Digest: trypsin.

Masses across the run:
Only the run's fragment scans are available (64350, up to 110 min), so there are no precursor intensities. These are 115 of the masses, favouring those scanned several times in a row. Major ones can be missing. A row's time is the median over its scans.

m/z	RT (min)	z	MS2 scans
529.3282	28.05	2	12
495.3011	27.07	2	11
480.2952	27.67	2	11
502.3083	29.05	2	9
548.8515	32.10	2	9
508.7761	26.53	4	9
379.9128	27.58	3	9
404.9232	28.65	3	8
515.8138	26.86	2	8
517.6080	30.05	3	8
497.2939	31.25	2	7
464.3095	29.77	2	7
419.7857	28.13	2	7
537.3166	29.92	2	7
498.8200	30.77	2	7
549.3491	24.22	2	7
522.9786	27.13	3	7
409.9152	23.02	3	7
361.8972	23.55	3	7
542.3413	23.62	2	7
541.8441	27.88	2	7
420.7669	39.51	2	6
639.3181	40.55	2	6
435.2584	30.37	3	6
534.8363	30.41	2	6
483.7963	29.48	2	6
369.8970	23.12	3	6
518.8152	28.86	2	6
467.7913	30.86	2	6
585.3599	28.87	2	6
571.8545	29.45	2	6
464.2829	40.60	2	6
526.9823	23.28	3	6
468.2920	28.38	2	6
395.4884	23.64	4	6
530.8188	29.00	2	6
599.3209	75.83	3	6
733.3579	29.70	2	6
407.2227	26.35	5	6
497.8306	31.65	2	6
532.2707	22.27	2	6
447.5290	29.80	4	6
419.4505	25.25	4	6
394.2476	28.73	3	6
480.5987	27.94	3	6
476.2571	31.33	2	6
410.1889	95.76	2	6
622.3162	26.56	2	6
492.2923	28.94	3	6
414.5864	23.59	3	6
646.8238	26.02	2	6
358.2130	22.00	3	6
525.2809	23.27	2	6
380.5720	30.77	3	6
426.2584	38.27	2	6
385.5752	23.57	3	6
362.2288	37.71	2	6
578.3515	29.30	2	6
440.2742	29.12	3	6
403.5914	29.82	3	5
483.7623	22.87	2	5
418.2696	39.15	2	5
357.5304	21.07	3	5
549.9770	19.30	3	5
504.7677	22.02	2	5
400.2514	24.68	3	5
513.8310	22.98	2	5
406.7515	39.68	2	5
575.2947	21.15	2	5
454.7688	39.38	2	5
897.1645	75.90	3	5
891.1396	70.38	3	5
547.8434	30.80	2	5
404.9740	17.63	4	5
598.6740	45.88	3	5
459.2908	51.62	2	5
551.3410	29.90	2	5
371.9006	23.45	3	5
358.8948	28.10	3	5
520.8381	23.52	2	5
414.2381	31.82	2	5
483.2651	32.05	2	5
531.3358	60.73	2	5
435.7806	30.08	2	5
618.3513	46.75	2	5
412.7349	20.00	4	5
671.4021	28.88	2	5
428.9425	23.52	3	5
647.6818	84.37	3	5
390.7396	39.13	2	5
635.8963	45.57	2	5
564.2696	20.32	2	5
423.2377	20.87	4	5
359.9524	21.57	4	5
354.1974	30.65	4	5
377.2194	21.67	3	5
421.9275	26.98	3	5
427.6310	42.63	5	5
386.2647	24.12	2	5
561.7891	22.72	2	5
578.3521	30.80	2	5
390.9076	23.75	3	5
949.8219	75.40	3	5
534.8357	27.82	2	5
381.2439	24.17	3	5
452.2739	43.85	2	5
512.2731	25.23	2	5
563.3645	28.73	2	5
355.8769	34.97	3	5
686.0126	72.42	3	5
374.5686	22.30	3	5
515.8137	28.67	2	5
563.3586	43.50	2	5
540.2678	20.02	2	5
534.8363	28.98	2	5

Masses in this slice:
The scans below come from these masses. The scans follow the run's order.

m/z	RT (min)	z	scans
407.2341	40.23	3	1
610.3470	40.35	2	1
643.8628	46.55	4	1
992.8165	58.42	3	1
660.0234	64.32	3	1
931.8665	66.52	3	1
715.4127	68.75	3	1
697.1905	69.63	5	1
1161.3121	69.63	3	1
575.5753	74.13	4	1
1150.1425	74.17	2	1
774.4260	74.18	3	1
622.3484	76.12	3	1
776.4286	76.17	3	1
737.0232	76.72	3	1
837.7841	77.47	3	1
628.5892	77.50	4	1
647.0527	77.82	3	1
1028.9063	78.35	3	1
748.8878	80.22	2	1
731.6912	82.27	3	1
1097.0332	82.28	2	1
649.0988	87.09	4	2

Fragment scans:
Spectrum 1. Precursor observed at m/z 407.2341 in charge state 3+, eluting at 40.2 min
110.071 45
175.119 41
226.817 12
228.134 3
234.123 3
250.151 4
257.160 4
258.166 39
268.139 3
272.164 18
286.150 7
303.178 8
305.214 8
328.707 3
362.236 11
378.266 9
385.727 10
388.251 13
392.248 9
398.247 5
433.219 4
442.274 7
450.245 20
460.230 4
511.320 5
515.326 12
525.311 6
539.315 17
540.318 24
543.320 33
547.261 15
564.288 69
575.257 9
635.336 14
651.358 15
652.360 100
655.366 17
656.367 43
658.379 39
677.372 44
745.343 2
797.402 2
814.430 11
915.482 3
Suggested sequence: [TMTpro]-THLNFQR (prob. 70%); else [TMTpro]-THINFQR (prob. 30%)
These differ only by I and L, which have the same mass.
Peak annotations under the best match: 564.288 y4, 110.071 immonium H, 677.372 y5, 175.119 y1, 543.320 b2, 450.245 y3, 272.164 b2 2+, 547.261 y4-NH3, 515.326 a2, 814.430 y6, 385.727 b4 2+, 378.266 a1, 305.214 tag ion, 303.178 y2, 286.150 y2-NH3, 525.311 b2-H2O, 433.219 y3-NH3, 228.134 internal-LN, 328.707 b3 2+, 797.402 y6-NH3

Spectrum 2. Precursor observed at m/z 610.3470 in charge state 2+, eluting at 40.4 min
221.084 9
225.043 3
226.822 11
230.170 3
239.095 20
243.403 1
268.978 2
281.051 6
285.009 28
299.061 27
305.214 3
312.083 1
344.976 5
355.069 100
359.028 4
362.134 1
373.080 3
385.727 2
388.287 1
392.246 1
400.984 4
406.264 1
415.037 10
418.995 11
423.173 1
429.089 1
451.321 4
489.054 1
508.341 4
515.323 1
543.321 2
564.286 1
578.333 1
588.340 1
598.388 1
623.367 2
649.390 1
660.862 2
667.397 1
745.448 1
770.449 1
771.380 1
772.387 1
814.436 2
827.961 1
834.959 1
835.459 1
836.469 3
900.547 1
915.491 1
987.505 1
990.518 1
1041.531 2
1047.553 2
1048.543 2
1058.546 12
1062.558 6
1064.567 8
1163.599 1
Suggested sequence: [TMTpro]-THLNFQR (prob. 65%); else [TMTpro]-THINFQR (prob. 25%)
These differ only by I and L, which have the same mass.
Peak annotations under the best match: 305.214 tag ion, 385.727 b4 2+, 543.321 b2, 814.436 y6, 770.449 b4, 406.264 b1, 564.286 y4, 515.323 a2

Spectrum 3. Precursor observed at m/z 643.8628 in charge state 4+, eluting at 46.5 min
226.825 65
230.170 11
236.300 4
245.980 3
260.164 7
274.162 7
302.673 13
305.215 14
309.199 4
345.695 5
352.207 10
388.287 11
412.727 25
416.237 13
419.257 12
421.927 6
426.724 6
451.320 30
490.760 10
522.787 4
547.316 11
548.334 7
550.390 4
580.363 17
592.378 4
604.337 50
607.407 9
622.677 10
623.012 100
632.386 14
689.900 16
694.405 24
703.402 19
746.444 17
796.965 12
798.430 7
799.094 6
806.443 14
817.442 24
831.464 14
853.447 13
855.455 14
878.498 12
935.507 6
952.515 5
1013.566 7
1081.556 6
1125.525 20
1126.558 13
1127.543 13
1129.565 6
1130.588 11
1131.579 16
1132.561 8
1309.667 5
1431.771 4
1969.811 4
Suggested sequence: [TMTpro]-NQGVNYTLDK[TMTpro]HNEK[TMTpro] (prob. 99%)
Peak annotations: 604.337 b3, 451.320 y1, 817.442 b5, 694.405 y3, 703.402 b4, 746.444 y7 2+, 580.363 y2, 689.900 y6 2+, 305.215 tag ion, 632.386 y5 2+, 831.464 y4, 416.237 y4 2+, 796.965 y8 2+, 878.498 y9 2+, 419.257 b1, 547.316 b2, 1013.566 y12 2+, 421.927 y5 3+, 1081.556 b7, 1309.667 b9

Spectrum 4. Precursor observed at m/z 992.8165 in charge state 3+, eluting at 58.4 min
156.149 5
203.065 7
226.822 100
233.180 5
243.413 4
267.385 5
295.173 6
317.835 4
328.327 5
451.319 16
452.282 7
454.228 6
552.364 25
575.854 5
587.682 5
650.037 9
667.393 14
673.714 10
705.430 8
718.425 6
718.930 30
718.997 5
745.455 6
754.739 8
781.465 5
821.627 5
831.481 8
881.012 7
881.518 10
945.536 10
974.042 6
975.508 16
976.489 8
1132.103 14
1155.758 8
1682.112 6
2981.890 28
Suggested sequence: [TMTpro]-FHTLSGGK[TMTpro]PQVEGAEDYTDSDD (prob. 90%)
Peak annotations: 718.930 b8 2+, 945.536 b12 2+, 881.518 b11 2+ isotope, 831.481 b10 2+, 881.012 b11 2+, 452.282 b1, 974.042 b13 2+, 295.173 b2 2+

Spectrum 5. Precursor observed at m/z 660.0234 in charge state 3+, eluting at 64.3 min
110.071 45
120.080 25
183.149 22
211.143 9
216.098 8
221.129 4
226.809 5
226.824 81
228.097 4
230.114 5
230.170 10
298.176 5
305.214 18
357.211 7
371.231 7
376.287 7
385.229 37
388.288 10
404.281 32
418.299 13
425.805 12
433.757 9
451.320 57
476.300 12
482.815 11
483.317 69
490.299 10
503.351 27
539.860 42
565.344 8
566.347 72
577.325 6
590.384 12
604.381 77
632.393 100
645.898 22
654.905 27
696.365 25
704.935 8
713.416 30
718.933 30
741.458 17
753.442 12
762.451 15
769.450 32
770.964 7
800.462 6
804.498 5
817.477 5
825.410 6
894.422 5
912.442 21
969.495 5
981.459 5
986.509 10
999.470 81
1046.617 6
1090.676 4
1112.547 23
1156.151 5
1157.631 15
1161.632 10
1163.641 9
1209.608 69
Suggested sequence: [TMTpro]-VVEHPLSSESLFSSR (prob. 99%)
Peak annotations: 632.393 b3, 999.470 y9, 1209.608 y11, 110.071 immonium H, 385.229 b4 2+, 769.450 b4, 404.281 b1, 503.351 b2, 696.365 y6, 120.080 immonium F, 1112.547 y10, 183.149 internal-PL-CO, 912.442 y8, 305.214 tag ion, 741.458 a4, 490.299 b6 2+, 211.143 internal-PL, 433.757 b5 2+, 376.287 a1, 825.410 y7, 577.325 b8 2+, 981.459 y9-H2O, 894.422 y8-H2O, 298.176 internal-PLS

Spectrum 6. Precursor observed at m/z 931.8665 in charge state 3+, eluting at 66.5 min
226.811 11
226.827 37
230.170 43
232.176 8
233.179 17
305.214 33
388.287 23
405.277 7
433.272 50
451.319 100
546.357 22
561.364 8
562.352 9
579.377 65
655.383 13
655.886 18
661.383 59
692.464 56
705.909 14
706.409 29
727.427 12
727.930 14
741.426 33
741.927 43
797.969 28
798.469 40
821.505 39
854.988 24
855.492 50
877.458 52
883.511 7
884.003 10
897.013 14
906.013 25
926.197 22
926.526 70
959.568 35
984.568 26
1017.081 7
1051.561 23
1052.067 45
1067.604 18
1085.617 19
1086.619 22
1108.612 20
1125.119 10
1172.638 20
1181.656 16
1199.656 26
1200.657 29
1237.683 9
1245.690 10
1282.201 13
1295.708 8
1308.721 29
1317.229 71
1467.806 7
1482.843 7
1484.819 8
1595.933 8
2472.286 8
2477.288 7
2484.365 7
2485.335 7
Suggested sequence: [TMTpro]-QLDTDK[TMTpro]TALNTYELQK[TMTpro] (prob. 99%)
Peak annotations: 451.319 y1, 926.526 precursor-NH3 3+ isotope, 579.377 y2, 661.383 b3, 692.464 y3, 877.458 b5, 433.272 b1, 1052.067 b13 2+ isotope, 741.927 b8 2+ isotope, 798.469 b9 2+ isotope, 821.505 y4, 741.426 b8 2+, 305.214 tag ion, 1200.657 y7 isotope, 797.969 b9 2+, 1199.656 y7, 984.568 y5, 854.988 b10 2+, 1051.561 b13 2+, 1086.619 y6 isotope, 926.197 precursor-NH3 3+, 546.357 b2, 1172.638 y15-NH3 2+, 1085.617 y6, 655.886 b6 2+ isotope, 1067.604 y6-H2O, 1181.656 y7-H2O, 705.909 b7 2+, 655.383 b6 2+, 562.352 y2-NH3, 1484.819 y10, 561.364 y2-H2O, 1295.708 y8-NH3, 1467.806 y10-NH3, 405.277 a1

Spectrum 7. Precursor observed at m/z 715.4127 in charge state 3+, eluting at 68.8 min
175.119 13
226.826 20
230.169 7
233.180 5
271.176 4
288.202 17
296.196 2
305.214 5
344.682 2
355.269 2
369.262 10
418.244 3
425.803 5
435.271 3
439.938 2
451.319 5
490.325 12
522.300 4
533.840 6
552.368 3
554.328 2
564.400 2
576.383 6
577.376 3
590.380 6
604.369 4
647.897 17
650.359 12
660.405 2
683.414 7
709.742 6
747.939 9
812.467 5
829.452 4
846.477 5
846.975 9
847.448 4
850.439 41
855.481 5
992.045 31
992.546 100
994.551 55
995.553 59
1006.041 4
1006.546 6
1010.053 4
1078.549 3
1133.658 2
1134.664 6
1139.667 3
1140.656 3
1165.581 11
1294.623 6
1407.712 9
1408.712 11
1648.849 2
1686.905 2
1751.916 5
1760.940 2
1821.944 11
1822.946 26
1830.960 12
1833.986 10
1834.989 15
Suggested sequence: [TMTpro]-K[TMTpro]LESLDAEQSFIR (prob. 99%)
Peak annotations: 850.439 y7, 288.202 y2, 647.897 b6 2+, 175.119 y1, 650.359 y5, 490.325 b3 2+, 1165.581 y10, 1408.712 y12 isotope, 369.262 b1 2+, 747.939 b8 2+, 1407.712 y12, 846.975 b10-H2O 2+ isotope, 683.414 b7 2+, 1294.623 y11, 709.742 precursor-NH3 3+, 590.380 b5 2+, 533.840 b4 2+, 846.477 b10-H2O 2+, 305.214 tag ion, 855.481 b10 2+, 425.803 b2 2+, 271.176 y2-NH3, 522.300 y4, 1078.549 y9, 418.244 y3-NH3, 435.271 y3

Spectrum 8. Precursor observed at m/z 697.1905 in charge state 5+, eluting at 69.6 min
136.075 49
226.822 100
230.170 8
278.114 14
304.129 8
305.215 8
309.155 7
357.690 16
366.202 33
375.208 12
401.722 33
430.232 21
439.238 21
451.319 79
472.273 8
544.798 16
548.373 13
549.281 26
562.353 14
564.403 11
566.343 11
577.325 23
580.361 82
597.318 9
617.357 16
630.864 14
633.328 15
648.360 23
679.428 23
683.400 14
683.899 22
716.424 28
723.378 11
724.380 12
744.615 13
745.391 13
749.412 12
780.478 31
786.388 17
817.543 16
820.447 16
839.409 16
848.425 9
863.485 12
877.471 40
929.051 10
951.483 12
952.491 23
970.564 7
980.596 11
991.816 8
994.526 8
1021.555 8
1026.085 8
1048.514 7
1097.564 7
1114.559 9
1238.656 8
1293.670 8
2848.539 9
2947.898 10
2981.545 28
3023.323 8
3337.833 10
Suggested sequence: [TMTpro]-GTNATAGYGVITNTTDK[TMTpro]EVTVTVEK[TMTpro] (prob. 99%)
Peak annotations: 580.361 y2, 451.319 y1, 136.075 immonium Y, 877.471 b7, 780.478 y4, 648.360 b4, 679.428 y3, 577.325 b3, 430.232 internal-ITNT, 820.447 b6, 562.353 y2-H2O, 278.114 internal-GYG, 749.412 b5, 980.596 y6, 929.051 y11 2+, 305.215 tag ion, 1293.670 b20-NH3 2+, 970.564 y12-H2O 2+, 1097.564 b9
Another precursor seems to contribute: [TMTpro]-APSGVYGTVIDAQVYSR, charge 3, m/z 696.37; its peaks: 617.357 b4, 716.424 b5, 723.378 y6, 951.483 y8

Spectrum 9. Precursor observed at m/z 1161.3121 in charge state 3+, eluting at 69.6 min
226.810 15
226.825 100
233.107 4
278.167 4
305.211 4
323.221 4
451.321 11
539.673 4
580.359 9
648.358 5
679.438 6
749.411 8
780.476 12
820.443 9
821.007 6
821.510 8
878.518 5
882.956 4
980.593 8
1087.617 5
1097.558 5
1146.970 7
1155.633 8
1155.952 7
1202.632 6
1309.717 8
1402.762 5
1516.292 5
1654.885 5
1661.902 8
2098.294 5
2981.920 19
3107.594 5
Same neutral mass as scan 8, in a different charge state and at about the same time. Recurring here: that scan's b5, b6, b9, y1, y2, y3, y4 and y6.
Suggested sequence: [TMTpro]-GTNATAGYGVITNTTDK[TMTpro]EVTVTVEK[TMTpro] (prob. 99%)
Peak annotations: 780.476 y4, 451.321 y1, 820.443 b6, 580.359 y2, 821.510 y9 2+ isotope, 980.593 y6, 749.411 b5, 1155.633 precursor-NH3 3+, 1309.717 b11, 821.007 y9 2+, 679.438 y3, 1516.292 b24 2+, 648.358 b4, 878.518 y10 2+, 1097.558 b9, 305.211 tag ion

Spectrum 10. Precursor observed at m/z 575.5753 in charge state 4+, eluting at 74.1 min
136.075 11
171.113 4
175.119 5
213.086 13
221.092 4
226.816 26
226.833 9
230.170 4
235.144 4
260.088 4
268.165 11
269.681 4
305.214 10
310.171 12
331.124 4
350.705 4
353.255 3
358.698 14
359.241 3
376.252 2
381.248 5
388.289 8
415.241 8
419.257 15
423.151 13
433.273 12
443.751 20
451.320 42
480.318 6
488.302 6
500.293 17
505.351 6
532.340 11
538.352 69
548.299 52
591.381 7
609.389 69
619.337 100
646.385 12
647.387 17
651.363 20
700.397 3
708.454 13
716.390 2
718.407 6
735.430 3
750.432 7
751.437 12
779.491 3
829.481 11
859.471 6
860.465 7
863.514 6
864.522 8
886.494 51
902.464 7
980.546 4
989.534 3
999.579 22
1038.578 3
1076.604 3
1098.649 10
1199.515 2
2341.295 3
Suggested sequence: [TMTpro]-NEAPLGIVYGSDAVASK[TMTpro] (prob. 99%)
Peak annotations: 619.337 b3, 609.389 y3, 538.352 y2, 548.299 b2, 886.494 b6, 451.320 y1, 999.579 b7, 419.257 b1, 423.151 internal-YGSD, 708.454 y4, 136.075 immonium Y, 829.481 b5, 268.165 internal-PLG, 305.214 tag ion, 1098.649 b8, 591.381 y3-H2O, 480.318 internal-PLGIV, 381.248 y5-H2O 2+, 221.092 internal-YG, 269.681 y2 2+, 260.088 internal-GSD, 171.113 internal-LG, 331.124 internal-GSDA, 1038.578 y8, 779.491 y5, 716.390 b4

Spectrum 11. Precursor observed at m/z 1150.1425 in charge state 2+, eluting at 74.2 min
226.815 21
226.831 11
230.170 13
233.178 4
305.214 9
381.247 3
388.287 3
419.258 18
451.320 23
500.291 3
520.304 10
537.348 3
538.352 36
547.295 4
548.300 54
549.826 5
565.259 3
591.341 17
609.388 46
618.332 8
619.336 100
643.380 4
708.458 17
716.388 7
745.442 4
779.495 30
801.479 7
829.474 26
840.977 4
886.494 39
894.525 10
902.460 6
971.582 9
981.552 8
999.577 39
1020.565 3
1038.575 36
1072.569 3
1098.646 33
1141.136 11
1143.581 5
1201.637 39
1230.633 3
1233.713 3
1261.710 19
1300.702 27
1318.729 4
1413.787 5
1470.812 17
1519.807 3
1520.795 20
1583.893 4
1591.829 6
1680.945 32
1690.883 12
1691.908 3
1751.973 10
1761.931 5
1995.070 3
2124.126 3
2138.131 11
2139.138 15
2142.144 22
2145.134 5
Same neutral mass as scan 10, at another charge and at about the same time. Shared peaks include that scan's b7, b8, y1, y2, y3, y4, y5 and y8.
Suggested sequence: [TMTpro]-NEAPLGIVYGSDAVASK[TMTpro] (prob. 99%)
Peak annotations: 619.336 b3, 548.300 b2, 609.388 y3, 999.577 b7, 1201.637 y9, 886.494 b6, 538.352 y2, 1038.575 y8, 1098.646 b8, 1680.945 y14, 779.495 y5, 1300.702 y10, 829.474 b5, 451.320 y1, 1520.795 b12, 1261.710 b9, 419.258 b1, 591.341 a3, 1470.812 y12, 708.458 y4, 1690.883 b14, 1141.136 precursor-H2O 2+, 1751.973 y15, 894.525 y6, 520.304 a2, 971.582 a7, 305.214 tag ion, 981.552 y7, 716.388 b4, 801.479 a5, 1591.829 b13, 1761.931 b15, 1413.787 y11, 1583.893 y13, 840.977 y14 2+, 1318.729 b10, 643.380 internal-PLGIVY, 381.247 internal-PLGI, 1233.713 a9, 1020.565 y8-H2O

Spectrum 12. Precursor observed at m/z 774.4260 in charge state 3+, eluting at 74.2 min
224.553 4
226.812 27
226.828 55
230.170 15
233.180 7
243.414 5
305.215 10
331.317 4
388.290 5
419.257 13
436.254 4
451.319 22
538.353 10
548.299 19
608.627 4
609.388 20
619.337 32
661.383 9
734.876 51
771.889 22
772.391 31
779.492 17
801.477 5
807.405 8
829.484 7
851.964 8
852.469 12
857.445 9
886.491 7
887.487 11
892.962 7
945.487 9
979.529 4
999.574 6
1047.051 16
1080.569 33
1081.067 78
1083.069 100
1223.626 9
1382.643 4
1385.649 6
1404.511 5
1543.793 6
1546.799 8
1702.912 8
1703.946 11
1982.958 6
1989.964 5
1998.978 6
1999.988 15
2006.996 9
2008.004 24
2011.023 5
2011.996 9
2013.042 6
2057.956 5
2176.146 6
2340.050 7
Compared with scan 10, this peptide measures about 21.98 Da heavier. Shared peaks include that scan's b3, b5, b6, b7, y1, y2, y3 and y5.
Suggested sequence: [TMTpro]-NEAPLGIVYGSDAVASK[TMTpro] and a sodium ion in place of a proton (+21.982 Da), position not fixed by the fragments (prob. 90%)
Peak annotations: 619.337 b3, 451.319 y1, 609.388 y3, 548.299 b2, 779.492 y5, 419.257 b1, 852.469 y14 2+ isotope, 887.487 y15 2+, 305.215 tag ion, 538.353 y2, 1223.626 y9, 851.964 y14 2+, 1702.912 y14, 886.491 b6, 829.484 b5, 999.574 b7, 801.477 a5

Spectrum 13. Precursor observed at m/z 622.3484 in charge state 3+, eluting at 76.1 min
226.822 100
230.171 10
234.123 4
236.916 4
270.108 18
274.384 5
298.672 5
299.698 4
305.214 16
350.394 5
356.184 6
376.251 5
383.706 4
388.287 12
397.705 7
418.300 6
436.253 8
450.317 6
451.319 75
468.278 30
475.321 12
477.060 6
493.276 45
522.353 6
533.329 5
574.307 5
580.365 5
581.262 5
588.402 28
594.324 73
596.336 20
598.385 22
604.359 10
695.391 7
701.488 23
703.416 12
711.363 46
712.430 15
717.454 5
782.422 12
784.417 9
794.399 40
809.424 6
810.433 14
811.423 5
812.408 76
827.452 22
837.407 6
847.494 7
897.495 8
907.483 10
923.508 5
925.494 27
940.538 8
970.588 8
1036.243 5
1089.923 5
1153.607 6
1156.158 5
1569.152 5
Suggested sequence: [TMTpro]-YQDTIIDNFK[TMTpro] (prob. 99%)
Peak annotations: 812.408 b4, 451.319 y1, 711.363 b3, 794.399 b4-H2O, 468.278 b1, 925.494 b5, 598.385 y2, 827.452 y4, 596.336 b2, 305.214 tag ion, 712.430 y3, 810.433 y4-NH3, 907.483 b5-H2O, 784.417 a4, 940.538 y5, 897.495 a5, 1153.607 b7, 923.508 y5-NH3, 299.698 y2 2+
Another precursor seems to contribute: [TMTpro]-AVLLPGDLSDEK[TMTpro], charge 3, m/z 622.37; its peaks: 475.321 b2, 580.365 y2, 588.402 b3, 695.391 y3, 701.488 b4, 782.422 y4, 970.588 b7

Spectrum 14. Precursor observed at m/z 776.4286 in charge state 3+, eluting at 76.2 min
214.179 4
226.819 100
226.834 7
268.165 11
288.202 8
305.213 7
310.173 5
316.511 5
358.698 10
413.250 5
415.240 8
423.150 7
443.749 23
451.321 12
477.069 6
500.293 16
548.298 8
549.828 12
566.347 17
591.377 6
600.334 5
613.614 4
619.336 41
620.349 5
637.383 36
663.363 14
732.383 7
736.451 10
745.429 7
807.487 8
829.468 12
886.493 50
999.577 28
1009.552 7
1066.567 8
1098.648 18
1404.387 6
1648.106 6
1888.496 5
Relative to scan 10, the neutral mass is about 27.99 Da heavier. The peaks in common include that scan's b2, b3, b5, b6, b7, b8 and y1. Moved by the same mass: that scan's y2 to 566.347, y3 to 637.383, y4 to 736.451, y5 to 807.487, y8 to 1066.567.
Suggested sequence: [TMTpro]-NEAPLGIVYGSDAVAS[Formyl]K[TMTpro] (prob. 90%)
Peak annotations: 886.493 b6, 619.336 b3, 637.383 y3, 999.577 b7, 1098.648 b8, 566.347 y2, 451.321 y1, 829.468 b5, 268.165 internal-PLG, 736.451 y4, 807.487 y5, 548.298 b2, 1066.567 y8, 305.213 tag ion, 1009.552 y7, 423.150 internal-YGSD

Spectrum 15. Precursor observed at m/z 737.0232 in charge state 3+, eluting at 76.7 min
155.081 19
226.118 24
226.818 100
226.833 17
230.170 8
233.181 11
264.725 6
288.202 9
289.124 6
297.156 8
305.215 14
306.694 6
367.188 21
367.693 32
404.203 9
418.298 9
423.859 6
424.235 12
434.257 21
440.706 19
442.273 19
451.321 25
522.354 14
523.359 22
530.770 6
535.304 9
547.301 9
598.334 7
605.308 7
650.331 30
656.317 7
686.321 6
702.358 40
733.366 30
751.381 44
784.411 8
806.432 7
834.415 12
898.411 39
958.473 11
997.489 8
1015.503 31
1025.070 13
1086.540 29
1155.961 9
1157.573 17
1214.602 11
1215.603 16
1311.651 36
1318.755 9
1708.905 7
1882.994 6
Suggested sequence: [TMTpro]-ETDTM[Oxidation]PGAAGSSWYFLR (prob. 99%)
Peak annotations: 751.381 b4, 898.411 b5, 1311.651 y12, 1015.503 y8, 733.366 b4-H2O, 650.331 b3, 1086.540 y9, 226.118 internal-PGA, 434.257 b1, 1157.573 y10, 1215.603 y11 isotope, 305.215 tag ion, 834.415 b5-CH4SO, 1214.602 y11, 958.473 y7, 288.202 y2, 535.304 b2, 297.156 internal-PGAA, 784.411 y5, 997.489 y8-H2O, 598.334 y4, 656.317 y12 2+

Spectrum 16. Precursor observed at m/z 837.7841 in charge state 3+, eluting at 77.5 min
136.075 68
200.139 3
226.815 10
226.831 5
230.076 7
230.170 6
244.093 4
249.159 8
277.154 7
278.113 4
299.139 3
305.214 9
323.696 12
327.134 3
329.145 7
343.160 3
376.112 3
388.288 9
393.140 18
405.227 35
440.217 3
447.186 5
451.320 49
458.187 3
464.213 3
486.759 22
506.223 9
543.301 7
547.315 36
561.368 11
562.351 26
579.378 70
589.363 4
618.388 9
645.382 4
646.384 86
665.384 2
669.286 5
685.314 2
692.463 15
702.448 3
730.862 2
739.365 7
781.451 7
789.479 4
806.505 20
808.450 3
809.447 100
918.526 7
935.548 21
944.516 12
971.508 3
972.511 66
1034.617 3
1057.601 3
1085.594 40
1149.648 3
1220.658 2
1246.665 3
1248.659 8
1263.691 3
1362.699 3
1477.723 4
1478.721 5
Suggested sequence: [TMTpro]-GGQVYYLYNDVENIQK[TMTpro] (prob. 99%)
Peak annotations: 809.447 b5, 646.384 b4, 579.378 y2, 136.075 immonium Y, 972.511 b6, 451.320 y1, 1085.594 b7, 547.315 b3, 562.351 y2-NH3, 935.548 y5, 806.505 y4, 393.140 internal-YND, 692.463 y3, 944.516 a6, 561.368 y2-H2O, 506.223 internal-LYND, 305.214 tag ion, 618.388 a4, 1248.659 b8, 249.159 internal-YL-CO, 230.076 internal-ND, 781.451 a5, 329.145 internal-NDV, 277.154 internal-YL, 918.526 y5-NH3, 1478.721 b10 isotope, 244.093 internal-EN, 789.479 y4-NH3, 278.113 internal-YN, 1477.723 b10, 458.187 internal-NDVE, 1034.617 y6, 327.134 internal-YY, 1246.665 y8-NH3, 1149.648 y7, 440.217 internal-YYL, 1263.691 y8, 1362.699 b9, 299.139 internal-YY-CO, 343.160 internal-VEN, 1057.601 a7, 1220.658 a8

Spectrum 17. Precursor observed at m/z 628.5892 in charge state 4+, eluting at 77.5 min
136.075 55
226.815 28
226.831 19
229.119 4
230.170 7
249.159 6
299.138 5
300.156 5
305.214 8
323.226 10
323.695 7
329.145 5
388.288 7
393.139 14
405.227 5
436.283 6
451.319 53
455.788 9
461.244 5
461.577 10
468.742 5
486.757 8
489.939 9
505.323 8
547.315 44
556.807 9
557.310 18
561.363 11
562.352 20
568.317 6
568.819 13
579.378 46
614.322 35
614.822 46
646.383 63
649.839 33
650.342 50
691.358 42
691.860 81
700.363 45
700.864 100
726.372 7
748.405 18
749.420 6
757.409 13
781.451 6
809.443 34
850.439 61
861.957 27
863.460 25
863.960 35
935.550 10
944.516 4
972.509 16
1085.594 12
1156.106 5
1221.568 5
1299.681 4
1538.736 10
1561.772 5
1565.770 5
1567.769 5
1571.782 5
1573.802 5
The same neutral mass as scan 16, at another charge and at about the same time. The peaks in common include that scan's b3, b4, b5, b6, b7, y1, y2 and y5.
Suggested sequence: [TMTpro]-GGQVYYLYNDVENIQK[TMTpro] (prob. 99%)
Peak annotations: 646.383 b4, 136.075 immonium Y, 451.319 y1, 579.378 y2, 547.315 b3, 809.443 b5, 562.352 y2-NH3, 972.509 b6, 393.139 internal-YND, 1085.594 b7, 561.363 y2-H2O, 935.550 y5, 305.214 tag ion, 781.451 a5, 329.145 internal-NDV, 944.516 a6

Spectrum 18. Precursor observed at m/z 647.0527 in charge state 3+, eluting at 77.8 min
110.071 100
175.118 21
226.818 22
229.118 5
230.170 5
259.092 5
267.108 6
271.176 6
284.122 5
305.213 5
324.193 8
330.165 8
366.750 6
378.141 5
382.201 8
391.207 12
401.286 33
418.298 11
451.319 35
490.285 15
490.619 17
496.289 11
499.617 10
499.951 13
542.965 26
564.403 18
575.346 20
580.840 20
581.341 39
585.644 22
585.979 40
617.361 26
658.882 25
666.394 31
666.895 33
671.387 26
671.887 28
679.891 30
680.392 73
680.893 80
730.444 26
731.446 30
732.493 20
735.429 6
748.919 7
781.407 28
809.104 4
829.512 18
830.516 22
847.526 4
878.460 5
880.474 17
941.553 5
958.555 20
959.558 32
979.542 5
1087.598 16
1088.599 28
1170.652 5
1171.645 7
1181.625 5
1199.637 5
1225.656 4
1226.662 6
Suggested sequence: [TMTpro]-ISEM[Oxidation]VVLDPALK[TMTpro] (prob. 90%)
Peak annotations: 451.319 y1, 781.407 b4, 732.493 y4, 829.512 y5-H2O, 564.403 y2, 880.474 b5, 418.298 b1, 366.750 y4 2+, 979.542 b6, 305.213 tag ion, 847.526 y5
Another precursor seems to contribute: [TMTpro]-GERPFVLGPTHEEVITDLIR, charge 4, m/z 646.36; its peaks: 175.118 y1, 401.286 y3, 617.361 y5, 730.444 y6, 958.555 y8, 1087.598 y9

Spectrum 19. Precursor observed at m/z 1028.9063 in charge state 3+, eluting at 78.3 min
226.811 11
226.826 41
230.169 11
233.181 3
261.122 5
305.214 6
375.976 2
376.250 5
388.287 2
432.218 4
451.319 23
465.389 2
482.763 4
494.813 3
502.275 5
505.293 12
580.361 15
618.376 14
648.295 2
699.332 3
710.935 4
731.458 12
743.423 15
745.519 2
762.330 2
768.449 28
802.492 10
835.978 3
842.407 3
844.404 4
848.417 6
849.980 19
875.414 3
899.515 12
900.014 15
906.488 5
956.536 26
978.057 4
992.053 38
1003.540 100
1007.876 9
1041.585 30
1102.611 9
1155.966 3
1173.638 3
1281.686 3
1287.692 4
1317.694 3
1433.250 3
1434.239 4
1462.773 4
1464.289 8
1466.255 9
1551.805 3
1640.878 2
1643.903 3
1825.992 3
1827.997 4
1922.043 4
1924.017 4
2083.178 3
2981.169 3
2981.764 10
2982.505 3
Suggested sequence: [TMTpro]-AELLAGEK[TMTpro]DYVNAVPYYEK[TMTpro] (prob. 99%)
Peak annotations: 1003.540 y5, 992.053 b13 2+, 1041.585 b14 2+, 768.449 b9 2+, 956.536 b12 2+, 451.319 y1, 849.980 b10 2+, 900.014 b11 2+ isotope, 580.361 y2, 743.423 y3, 618.376 b3, 731.458 b4, 505.293 b2, 899.515 b11 2+, 802.492 b5, 1102.611 y6, 305.214 tag ion, 261.122 internal-PY, 502.275 y5 2+, 376.250 b1, 906.488 y4, 1287.692 y8, 710.935 b8 2+, 1173.638 y7, 1317.694 b18 2+

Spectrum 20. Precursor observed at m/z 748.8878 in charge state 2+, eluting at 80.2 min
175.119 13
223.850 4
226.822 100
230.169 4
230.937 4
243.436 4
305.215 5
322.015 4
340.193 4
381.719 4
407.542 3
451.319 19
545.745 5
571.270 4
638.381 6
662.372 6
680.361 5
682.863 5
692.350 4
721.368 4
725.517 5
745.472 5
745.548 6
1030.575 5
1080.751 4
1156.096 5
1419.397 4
Suggested sequence: not identified

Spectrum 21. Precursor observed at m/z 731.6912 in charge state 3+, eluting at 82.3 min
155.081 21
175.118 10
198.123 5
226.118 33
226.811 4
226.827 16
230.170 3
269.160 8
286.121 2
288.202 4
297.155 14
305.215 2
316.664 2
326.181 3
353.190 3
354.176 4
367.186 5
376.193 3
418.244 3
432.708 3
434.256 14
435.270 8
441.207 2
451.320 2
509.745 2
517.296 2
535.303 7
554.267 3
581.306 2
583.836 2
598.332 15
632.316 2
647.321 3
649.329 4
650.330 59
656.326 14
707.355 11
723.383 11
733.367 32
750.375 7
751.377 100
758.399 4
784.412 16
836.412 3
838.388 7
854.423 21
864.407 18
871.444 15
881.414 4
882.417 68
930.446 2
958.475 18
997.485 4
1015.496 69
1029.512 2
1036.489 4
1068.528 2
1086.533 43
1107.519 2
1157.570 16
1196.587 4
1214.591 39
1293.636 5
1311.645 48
Relative to scan 15, the neutral mass is about 16.00 Da lighter. The peaks in common include that scan's y5, y7, y8, y9, y10, y11, y12 and y12 2+. Moved by the same mass: scan 15's b5 to 882.417.
Suggested sequence: [TMTpro]-ETDTMPGAAGSSWYFLR (prob. 99%)
Peak annotations: 751.377 b4, 1015.496 y8, 882.417 b5, 650.330 b3, 1311.645 y12, 1086.533 y9, 1214.591 y11, 226.118 internal-PGA, 733.367 b4-H2O, 155.081 internal-PG, 854.423 y6-NH3, 958.475 y7, 864.407 b5-H2O, 1157.570 y10, 784.412 y5, 598.332 y4, 871.444 y6, 434.256 b1, 297.155 internal-PGAA, 656.326 y12 2+, 723.383 a4, 175.118 y1, 435.270 y3, 535.303 b2, 1293.636 y12-H2O, 1036.489 b7, 354.176 internal-PGAAG, 997.485 y8-H2O, 1196.587 y11-H2O, 288.202 y2, 647.321 y12-H2O 2+, 418.244 y3-NH3, 581.306 y4-NH3, 305.215 tag ion, 517.296 b2-H2O, 1068.528 y9-H2O, 286.121 internal-MPG, 441.207 internal-PGAAGS, 632.316 b3-H2O, 1107.519 b8

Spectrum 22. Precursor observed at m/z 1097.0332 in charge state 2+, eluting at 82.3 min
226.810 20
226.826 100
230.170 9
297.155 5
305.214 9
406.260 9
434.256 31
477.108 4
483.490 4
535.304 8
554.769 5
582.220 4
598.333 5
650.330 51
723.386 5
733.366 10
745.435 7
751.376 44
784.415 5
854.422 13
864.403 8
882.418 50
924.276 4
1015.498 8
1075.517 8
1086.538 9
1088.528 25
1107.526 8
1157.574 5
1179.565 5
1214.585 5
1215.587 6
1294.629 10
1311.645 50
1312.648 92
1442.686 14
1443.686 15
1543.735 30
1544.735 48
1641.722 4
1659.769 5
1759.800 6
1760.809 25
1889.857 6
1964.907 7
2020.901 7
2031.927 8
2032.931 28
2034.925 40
Same neutral mass as scan 21, at another charge and at about the same time. The peaks in common include that scan's b8, y4, y5, y8, y9, y10, y11 and y12.
Suggested sequence: [TMTpro]-ETDTMPGAAGSSWYFLR (prob. 99%)
Peak annotations: 650.330 b3, 1311.645 y12, 882.418 b5, 1544.735 y14 isotope, 751.376 b4, 434.256 b1, 1543.735 y14, 1088.528 precursor-NH3 2+, 1443.686 y13 isotope, 1442.686 y13, 854.422 y6-NH3, 733.366 b4-H2O, 1294.629 y12-NH3, 1086.538 y9, 406.260 a1, 305.214 tag ion, 1107.526 b8, 864.403 b5-H2O, 535.304 b2, 1015.498 y8, 1759.800 y16, 1215.587 y11 isotope, 784.415 y5, 1157.574 y10, 598.333 y4, 1214.585 y11, 297.155 internal-PGAA, 723.386 a4, 1641.722 y15-NH3

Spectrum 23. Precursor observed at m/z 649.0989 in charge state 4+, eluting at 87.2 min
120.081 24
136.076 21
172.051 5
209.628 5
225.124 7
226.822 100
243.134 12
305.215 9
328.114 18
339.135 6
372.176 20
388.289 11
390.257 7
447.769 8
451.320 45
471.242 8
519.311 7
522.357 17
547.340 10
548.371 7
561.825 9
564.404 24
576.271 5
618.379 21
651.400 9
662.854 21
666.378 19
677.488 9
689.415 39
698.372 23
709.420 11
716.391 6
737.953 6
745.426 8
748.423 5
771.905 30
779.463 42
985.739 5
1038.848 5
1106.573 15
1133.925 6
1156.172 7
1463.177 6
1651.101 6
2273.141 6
Suggested sequence: [TMTpro]-ELAAFSQFASDLDDATRK[TMTpro] (prob. 99%)
Peak annotations: 451.320 y1, 689.415 b4, 771.905 y11 2+, 120.081 immonium F, 698.372 y10 2+, 618.379 b3, 662.854 y9 2+, 547.340 b2, 561.825 y7 2+, 305.215 tag ion, 447.769 y5 2+, 390.257 y4 2+

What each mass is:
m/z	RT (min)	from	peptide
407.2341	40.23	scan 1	[TMTpro]-THLNFQR (I or L uncertain)
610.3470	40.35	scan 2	[TMTpro]-THLNFQR (I or L uncertain)
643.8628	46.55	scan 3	[TMTpro]-NQGVNYTLDK[TMTpro]HNEK[TMTpro]
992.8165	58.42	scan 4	[TMTpro]-FHTLSGGK[TMTpro]PQVEGAEDYTDSDD
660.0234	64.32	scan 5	[TMTpro]-VVEHPLSSESLFSSR
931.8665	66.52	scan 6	[TMTpro]-QLDTDK[TMTpro]TALNTYELQK[TMTpro]
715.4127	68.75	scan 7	[TMTpro]-K[TMTpro]LESLDAEQSFIR
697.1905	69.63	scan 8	[TMTpro]-GTNATAGYGVITNTTDK[TMTpro]EVTVTVEK[TMTpro]
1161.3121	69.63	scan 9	[TMTpro]-GTNATAGYGVITNTTDK[TMTpro]EVTVTVEK[TMTpro]
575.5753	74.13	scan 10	[TMTpro]-NEAPLGIVYGSDAVASK[TMTpro]
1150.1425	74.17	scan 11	[TMTpro]-NEAPLGIVYGSDAVASK[TMTpro]
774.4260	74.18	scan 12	[TMTpro]-NEAPLGIVYGSDAVASK[TMTpro], carrying a sodium ion in place of a proton (+21.982 Da) at an undetermined site
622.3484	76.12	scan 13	[TMTpro]-YQDTIIDNFK[TMTpro]
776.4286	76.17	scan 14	[TMTpro]-NEAPLGIVYGSDAVAS[Formyl]K[TMTpro]
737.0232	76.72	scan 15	[TMTpro]-ETDTM[Oxidation]PGAAGSSWYFLR
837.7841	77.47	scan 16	[TMTpro]-GGQVYYLYNDVENIQK[TMTpro]
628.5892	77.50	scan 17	[TMTpro]-GGQVYYLYNDVENIQK[TMTpro]
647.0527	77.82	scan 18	[TMTpro]-ISEM[Oxidation]VVLDPALK[TMTpro]
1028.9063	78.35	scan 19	[TMTpro]-AELLAGEK[TMTpro]DYVNAVPYYEK[TMTpro]
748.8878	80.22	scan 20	no label
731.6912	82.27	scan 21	[TMTpro]-ETDTMPGAAGSSWYFLR
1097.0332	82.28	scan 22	[TMTpro]-ETDTMPGAAGSSWYFLR
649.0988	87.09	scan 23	[TMTpro]-ELAAFSQFASDLDDATRK[TMTpro]